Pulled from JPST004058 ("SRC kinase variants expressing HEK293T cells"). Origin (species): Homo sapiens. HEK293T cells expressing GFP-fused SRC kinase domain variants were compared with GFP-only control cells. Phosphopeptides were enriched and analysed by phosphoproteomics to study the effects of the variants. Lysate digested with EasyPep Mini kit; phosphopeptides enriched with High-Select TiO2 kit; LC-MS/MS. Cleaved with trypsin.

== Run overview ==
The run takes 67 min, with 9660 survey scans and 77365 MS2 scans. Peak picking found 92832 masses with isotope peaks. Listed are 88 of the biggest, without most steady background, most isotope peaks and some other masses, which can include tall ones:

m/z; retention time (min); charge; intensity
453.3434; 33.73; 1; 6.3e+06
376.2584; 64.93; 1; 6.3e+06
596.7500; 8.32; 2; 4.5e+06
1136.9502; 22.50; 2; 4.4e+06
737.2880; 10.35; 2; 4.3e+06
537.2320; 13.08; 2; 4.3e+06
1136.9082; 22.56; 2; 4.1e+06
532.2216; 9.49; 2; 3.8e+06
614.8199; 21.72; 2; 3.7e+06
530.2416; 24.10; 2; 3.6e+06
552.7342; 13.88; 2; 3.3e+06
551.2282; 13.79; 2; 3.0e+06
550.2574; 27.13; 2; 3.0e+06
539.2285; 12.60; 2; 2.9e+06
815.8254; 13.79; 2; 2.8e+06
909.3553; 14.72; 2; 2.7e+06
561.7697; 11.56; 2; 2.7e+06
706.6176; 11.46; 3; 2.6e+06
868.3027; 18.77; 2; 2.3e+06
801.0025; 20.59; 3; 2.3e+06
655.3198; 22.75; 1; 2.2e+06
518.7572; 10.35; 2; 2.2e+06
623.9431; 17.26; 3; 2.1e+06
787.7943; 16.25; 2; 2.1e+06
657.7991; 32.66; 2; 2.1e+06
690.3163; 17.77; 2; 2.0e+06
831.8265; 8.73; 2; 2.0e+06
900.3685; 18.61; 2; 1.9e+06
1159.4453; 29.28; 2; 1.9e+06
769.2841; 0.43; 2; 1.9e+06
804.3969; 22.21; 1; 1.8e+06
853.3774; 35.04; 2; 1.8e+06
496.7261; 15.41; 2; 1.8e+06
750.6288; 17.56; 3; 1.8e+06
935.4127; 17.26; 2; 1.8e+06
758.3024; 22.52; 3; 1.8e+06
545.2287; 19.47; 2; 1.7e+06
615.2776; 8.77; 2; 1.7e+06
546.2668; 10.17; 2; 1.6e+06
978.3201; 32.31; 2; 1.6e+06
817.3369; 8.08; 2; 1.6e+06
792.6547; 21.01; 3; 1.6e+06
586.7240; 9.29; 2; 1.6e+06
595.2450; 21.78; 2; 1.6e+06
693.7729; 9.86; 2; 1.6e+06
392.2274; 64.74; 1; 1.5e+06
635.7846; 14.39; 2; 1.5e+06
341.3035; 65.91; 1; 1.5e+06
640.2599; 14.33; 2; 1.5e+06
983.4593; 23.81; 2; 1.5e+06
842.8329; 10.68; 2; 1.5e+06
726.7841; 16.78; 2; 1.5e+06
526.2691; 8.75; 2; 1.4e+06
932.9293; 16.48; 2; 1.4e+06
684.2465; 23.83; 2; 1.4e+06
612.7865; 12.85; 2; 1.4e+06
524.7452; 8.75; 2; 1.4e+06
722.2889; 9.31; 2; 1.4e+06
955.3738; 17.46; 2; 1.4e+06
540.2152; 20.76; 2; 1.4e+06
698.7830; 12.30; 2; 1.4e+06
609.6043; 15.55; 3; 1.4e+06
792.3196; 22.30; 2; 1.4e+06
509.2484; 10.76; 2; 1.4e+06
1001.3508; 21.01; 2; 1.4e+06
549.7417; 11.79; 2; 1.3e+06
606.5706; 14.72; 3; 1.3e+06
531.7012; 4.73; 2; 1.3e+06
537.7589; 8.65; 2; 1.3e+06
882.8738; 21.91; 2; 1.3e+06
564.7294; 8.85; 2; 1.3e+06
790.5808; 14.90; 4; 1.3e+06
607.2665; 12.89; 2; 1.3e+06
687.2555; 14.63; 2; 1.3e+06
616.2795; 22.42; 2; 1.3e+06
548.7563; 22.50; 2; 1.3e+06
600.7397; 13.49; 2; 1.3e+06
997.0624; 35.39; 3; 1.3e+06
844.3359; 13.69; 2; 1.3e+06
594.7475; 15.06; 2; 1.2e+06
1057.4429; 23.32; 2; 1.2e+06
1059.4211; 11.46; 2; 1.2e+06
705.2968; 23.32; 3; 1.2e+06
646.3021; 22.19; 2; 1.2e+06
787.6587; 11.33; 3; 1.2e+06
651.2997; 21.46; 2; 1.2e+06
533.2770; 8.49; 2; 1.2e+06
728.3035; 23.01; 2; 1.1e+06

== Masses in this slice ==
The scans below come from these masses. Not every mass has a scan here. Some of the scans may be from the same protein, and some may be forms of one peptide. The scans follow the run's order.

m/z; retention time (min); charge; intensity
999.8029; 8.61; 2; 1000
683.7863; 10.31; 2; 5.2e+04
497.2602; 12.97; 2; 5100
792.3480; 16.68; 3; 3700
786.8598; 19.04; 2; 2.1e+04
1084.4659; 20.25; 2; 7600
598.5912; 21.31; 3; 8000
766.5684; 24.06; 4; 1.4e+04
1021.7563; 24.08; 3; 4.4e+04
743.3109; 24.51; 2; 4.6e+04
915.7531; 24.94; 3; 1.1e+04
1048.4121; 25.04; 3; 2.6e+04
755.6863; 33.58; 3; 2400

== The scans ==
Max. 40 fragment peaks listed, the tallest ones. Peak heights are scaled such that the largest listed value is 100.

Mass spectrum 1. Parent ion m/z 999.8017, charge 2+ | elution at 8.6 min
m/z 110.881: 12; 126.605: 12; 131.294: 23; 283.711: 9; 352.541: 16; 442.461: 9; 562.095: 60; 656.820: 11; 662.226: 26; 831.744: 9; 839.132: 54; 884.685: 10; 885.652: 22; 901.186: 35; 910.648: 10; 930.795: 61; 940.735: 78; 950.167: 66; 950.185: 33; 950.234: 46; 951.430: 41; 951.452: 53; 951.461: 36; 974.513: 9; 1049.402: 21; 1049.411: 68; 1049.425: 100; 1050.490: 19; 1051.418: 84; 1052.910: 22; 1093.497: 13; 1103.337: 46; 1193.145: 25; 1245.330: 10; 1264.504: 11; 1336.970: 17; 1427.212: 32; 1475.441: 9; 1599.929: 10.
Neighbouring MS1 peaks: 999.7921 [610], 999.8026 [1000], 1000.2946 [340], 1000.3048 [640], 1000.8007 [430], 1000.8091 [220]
Ranked matches: none found

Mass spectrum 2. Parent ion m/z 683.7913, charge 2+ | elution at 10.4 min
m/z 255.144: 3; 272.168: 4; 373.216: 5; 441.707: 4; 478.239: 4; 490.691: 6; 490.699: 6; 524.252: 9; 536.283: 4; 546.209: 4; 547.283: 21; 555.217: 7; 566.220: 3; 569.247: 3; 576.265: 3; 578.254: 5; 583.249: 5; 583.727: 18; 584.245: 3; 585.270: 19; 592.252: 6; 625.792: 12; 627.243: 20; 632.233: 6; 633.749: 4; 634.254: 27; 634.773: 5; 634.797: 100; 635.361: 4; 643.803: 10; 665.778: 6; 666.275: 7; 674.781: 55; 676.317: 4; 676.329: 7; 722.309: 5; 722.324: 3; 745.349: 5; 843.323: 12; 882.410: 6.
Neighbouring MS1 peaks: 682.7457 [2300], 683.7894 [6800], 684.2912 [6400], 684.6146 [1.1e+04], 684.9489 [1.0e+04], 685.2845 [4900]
Ranked matches:
1. LSGEHS(ph)ESSTPR	0.99
Annotated peaks:
255.144	y2-NH3
272.168	y2
373.216	y3
441.707	y8-H3PO4++
490.699	y8++
524.252	b5
546.209	y9-H2O++
547.283	y5
555.217	y9++
578.254	y11-H3PO4++
583.727	y10++
627.243	y11++
634.797	prec-H3PO4++
674.781	prec-H2O++
676.329	y6
722.309	b7-H3PO4
745.349	y7-H3PO4
843.323	y7
882.410	y8-H3PO4

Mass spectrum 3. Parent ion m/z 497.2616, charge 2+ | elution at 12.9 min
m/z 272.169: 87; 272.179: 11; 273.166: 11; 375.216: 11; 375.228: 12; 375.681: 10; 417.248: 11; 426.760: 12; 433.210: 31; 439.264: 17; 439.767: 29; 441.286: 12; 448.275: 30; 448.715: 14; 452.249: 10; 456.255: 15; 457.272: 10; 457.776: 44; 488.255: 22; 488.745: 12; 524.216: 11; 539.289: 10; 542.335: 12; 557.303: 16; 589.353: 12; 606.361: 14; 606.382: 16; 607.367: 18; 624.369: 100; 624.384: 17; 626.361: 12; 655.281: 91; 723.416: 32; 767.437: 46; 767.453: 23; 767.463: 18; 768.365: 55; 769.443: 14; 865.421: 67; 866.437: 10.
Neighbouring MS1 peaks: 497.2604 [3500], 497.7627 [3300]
Ranked matches:
1. KPLTTT(ph)PR	0.98
Annotated peaks:
272.169	y2
375.681	y6-H2O++
433.210	y7++
448.275	prec-H3PO4++
456.255	y4-H3PO4
488.255	prec-H2O++
488.745	prec-NH3++
557.303	y5-H3PO4
624.369	b6-H3PO4
655.281	y5
767.437	y7-H3PO4
768.365	y6
865.421	y7

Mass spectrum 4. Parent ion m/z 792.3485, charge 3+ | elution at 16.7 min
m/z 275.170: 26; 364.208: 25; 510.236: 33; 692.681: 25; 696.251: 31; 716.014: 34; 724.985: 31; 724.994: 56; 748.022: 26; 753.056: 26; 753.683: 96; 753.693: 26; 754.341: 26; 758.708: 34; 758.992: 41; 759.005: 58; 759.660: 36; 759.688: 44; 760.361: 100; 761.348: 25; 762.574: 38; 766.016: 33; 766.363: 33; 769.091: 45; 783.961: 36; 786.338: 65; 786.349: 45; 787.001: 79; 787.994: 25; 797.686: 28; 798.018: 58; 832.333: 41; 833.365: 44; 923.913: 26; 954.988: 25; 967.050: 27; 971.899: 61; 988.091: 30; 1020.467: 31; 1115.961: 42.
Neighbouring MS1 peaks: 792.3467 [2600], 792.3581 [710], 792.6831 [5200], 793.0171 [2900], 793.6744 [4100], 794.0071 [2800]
Ranked matches:
1. DSHEQLNNTSSSS(ph)PQHLSAQK	0.25
2. DSHEQLNNTSSSSPQHLS(ph)AQK	0.15
3. DSHEQLNNTSSS(ph)SPQHLSAQK	0.05
4. something else	0.55
The fragments leave the site open.
Annotated peaks, assuming the first:
275.170	y2
724.994	y19+++
759.688	prec-H3PO4+++
786.338	prec-H2O+++
833.365	y15++
971.899	b17++

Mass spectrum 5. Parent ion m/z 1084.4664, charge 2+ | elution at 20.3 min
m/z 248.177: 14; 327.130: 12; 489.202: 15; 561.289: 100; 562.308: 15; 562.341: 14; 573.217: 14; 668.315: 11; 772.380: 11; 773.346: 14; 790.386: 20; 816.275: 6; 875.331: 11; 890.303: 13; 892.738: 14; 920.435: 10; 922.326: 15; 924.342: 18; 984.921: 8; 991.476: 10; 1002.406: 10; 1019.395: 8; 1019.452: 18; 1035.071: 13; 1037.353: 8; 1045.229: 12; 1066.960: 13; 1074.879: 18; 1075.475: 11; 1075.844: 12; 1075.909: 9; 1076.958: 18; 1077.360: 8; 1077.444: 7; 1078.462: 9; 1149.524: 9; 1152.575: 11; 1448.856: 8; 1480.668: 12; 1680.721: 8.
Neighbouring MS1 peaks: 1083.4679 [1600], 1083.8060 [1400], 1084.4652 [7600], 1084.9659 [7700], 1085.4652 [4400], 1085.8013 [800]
Ranked matches:
1. EPGEPGVLDGPTLPC(cam)C(cam)Y(ph)AR	0.30
2. FC(cam)WPPFDQKS(ph)DTEFRK	0.15
3. something else	0.55
The fragments do not clearly separate these candidates.
Annotated peaks, assuming the first:
1019.395	y7
1075.475	prec-H2O++
1149.524	b12

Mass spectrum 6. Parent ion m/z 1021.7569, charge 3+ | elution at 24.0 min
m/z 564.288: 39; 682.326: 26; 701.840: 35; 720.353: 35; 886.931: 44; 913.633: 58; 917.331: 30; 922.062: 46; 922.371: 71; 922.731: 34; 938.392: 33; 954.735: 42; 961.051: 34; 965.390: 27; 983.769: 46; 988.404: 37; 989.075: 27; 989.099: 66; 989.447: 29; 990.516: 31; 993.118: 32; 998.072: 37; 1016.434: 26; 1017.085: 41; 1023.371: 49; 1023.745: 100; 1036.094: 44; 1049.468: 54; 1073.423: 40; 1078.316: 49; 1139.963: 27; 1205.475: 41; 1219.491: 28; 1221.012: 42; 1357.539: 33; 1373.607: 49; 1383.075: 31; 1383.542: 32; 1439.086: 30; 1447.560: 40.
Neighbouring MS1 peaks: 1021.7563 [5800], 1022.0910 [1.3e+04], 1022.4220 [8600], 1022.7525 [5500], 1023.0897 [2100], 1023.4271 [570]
Ranked matches:
1. VAEPGAEATSSTGEES(ph)GS(ph)EHPPAVPMHNK	0.10
2. VAEPGAEATSS(ph)TGEES(ph)GSEHPPAVPMHNK	0.05
3. VAEPGAEATS(ph)STGEES(ph)GSEHPPAVPMHNK	0.05
4. VAEPGAEATS(ph)S(ph)TGEESGSEHPPAVPMHNK	0.05
5. something else	0.75
The fragments leave the site open.
Annotated peaks, assuming the first:
564.288	y10++
989.099	prec-H3PO4+++
990.516	y9
1205.475	y22++
1219.491	b24++
1221.012	y23-H3PO4++

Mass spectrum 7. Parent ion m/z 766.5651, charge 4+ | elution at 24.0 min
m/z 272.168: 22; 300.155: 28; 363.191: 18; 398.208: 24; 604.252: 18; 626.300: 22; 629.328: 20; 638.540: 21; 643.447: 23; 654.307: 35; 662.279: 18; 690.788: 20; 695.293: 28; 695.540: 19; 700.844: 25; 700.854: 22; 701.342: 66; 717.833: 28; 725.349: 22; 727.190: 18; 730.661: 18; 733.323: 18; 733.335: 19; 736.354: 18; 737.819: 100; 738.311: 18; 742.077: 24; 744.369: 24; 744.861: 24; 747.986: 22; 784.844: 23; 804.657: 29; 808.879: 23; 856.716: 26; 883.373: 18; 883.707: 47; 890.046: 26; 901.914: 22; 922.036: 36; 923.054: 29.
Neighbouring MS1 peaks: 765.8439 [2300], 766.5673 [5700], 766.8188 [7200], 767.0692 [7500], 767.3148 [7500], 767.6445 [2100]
Ranked matches:
1. VAEPGAEATS(ph)S(ph)TGEESGSEHPPAVPMHNK	0.40
2. VAEPGAEATS(ph)ST(ph)GEESGSEHPPAVPMHNK	0.15
3. VAEPGAEAT(ph)S(ph)STGEESGSEHPPAVPMHNK	0.10
4. VAEPGAEATSS(ph)T(ph)GEESGSEHPPAVPMHNK	0.10
5. something else	0.25
The fragments leave the site open.
Annotated peaks, assuming the first:
300.155	b3
363.191	y6++
398.208	y3
626.300	y5
654.307	b7
700.844	y13++
725.349	b8
742.077	prec-H3PO4++++
744.369	y14++
808.879	y15++
901.914	y17++
922.036	y26+++

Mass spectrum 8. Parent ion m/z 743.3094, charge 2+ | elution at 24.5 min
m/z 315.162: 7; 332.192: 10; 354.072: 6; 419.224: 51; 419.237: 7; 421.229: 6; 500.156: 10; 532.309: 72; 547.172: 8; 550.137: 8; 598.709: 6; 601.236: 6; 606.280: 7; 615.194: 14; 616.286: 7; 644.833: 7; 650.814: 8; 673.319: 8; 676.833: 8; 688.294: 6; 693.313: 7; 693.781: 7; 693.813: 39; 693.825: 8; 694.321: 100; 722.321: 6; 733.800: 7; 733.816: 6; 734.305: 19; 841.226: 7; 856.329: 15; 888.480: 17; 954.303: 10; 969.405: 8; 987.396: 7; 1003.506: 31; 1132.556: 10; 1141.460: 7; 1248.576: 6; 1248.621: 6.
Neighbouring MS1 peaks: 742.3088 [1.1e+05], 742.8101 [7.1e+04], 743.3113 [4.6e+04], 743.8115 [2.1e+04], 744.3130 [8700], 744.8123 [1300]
Ranked matches:
1. S(ph)ADEDDQILSQGK	0.99
Annotated peaks:
315.162	y3-NH3
332.192	y3
354.072	b3
419.224	y4
500.156	b5-H3PO4
532.309	y5
615.194	b6-H3PO4
650.814	y12-H2O++
694.321	prec-H3PO4++
734.305	prec-H2O++
841.226	b7
856.329	b8-H3PO4
888.480	y8
954.303	b8
969.405	b9-H3PO4
1003.506	y9
1132.556	y10

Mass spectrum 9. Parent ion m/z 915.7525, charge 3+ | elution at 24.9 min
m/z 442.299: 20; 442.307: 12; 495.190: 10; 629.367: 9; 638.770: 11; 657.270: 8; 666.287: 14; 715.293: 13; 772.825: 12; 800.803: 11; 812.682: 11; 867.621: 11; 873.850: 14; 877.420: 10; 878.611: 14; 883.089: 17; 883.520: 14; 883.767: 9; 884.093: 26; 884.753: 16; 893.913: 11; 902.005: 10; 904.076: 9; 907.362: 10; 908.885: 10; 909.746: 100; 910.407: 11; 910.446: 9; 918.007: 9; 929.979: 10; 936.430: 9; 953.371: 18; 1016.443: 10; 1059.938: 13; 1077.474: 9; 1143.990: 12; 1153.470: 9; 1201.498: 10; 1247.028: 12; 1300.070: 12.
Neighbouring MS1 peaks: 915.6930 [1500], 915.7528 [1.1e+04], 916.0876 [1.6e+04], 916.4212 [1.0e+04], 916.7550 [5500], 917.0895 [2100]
Ranked matches:
1. EKEEETKTSNGDLSDSTVS(ph)ADPVVK	0.15
2. EKEEETKTSNGDLSDS(ph)TVSADPVVK	0.10
3. EKEEETKTSNGDLS(ph)DSTVSADPVVK	0.10
4. EKEEETKTS(ph)NGDLSDSTVSADPVVK	0.10
5. something else	0.55
The fragments leave the site open.
Annotated peaks, assuming the first:
442.299	y4
666.287	b12-NH3++
877.420	y8-NH3
883.089	prec-H3PO4+++
909.746	prec-H2O+++
936.430	y18++
1300.070	b24++

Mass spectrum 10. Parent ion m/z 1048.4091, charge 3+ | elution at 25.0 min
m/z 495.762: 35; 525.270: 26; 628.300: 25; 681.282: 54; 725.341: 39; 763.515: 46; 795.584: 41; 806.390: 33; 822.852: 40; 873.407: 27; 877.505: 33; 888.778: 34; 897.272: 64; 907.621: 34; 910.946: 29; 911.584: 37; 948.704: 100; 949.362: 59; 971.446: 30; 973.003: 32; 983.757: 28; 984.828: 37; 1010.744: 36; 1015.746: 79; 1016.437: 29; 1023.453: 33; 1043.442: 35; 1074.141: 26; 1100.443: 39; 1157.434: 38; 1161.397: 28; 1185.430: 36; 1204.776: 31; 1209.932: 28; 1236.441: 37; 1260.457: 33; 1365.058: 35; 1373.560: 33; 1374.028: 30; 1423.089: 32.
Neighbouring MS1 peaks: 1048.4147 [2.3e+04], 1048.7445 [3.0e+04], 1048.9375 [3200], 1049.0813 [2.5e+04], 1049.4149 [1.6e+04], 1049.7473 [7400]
Ranked matches:
1. VAEPGAEATS(ph)STGEES(ph)GS(ph)EHPPAVPMHNK	0.10
2. VAEPGAEATSS(ph)TGEES(ph)GS(ph)EHPPAVPMHNK	0.05
3. VAEPGAEATS(ph)S(ph)TGEESGS(ph)EHPPAVPMHNK	0.05
4. VAEPGAEATS(ph)S(ph)TGEES(ph)GSEHPPAVPMHNK	0.05
5. something else	0.75
The fragments leave the site open.
Annotated peaks, assuming the first:
495.762	y9++
525.270	b6
725.341	b8
948.704	y26+++
1015.746	prec-H3PO4+++
1209.932	b23++
1236.441	y22-H2O++
1373.560	y26-H3PO4++
1374.028	y25++

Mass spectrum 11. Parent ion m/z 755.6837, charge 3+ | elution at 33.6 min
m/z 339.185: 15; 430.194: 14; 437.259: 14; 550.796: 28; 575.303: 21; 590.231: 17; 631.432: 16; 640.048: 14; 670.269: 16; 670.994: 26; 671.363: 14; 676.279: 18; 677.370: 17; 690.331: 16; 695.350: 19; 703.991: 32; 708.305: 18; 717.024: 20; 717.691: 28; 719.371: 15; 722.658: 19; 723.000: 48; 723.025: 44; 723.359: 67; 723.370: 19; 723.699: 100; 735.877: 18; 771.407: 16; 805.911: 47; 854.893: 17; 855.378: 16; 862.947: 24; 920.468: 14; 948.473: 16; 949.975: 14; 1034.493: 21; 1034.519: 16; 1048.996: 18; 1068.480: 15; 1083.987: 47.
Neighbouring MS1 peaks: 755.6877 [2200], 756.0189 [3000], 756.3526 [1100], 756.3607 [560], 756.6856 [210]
Ranked matches:
1. VGDGDLS(ph)AEEIPENEVSLRR	0.90
Annotated peaks:
430.194	internal NEVS
671.363	y11++
722.658	y19+++
723.025	prec-H3PO4+++
723.359	prec-H3PO4+++ isotope
723.699	prec-H3PO4+++ 2nd isotope
735.877	y12++
771.407	y13++
805.911	y14-H3PO4++
854.893	y14++
948.473	y17-H3PO4++
1034.493	y19-H3PO4++
1068.480	b11-H3PO4

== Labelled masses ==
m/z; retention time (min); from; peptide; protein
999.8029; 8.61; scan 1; not assigned; -
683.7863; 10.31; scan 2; LSGEHS(ph)ESSTPR; POGZ
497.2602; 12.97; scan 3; KPLTTT(ph)PR; RRP1B
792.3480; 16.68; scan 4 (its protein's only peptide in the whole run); DSHEQLNNTSSSS(ph)PQHLSAQK (only a guess); KCNB2, if the peptide is right (rests on one peptide)
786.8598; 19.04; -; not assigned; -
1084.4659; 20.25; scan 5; EPGEPGVLDGPTLPC(cam)C(cam)Y(ph)AR (only a guess); BSN, if the peptide is right
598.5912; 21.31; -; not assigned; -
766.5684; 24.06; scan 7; VAEPGAEATS(ph)S(ph)TGEESGSEHPPAVPMHNK (only a guess); RRP1B, if the peptide is right
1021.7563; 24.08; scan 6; VAEPGAEATSSTGEES(ph)GS(ph)EHPPAVPMHNK (only a guess); RRP1B, if the peptide is right
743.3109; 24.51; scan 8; S(ph)ADEDDQILSQGK; RRP1B
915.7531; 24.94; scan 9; EKEEETKTSNGDLSDSTVS(ph)ADPVVK (only a guess); WASHC4, if the peptide is right
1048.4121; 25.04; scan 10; VAEPGAEATS(ph)STGEES(ph)GS(ph)EHPPAVPMHNK (only a guess); RRP1B, if the peptide is right
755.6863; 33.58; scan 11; VGDGDLS(ph)AEEIPENEVSLRR; RRP1B

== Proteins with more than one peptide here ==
- Scans 3, 8 and 11: 3 peptides of Ribosomal RNA processing protein 1 homolog B (RRP1B, Q14684). These scans cover residues 239-258, 350-362 and 742-749 of its 758 residues. Scans 6, 7 and 10 may belong here too.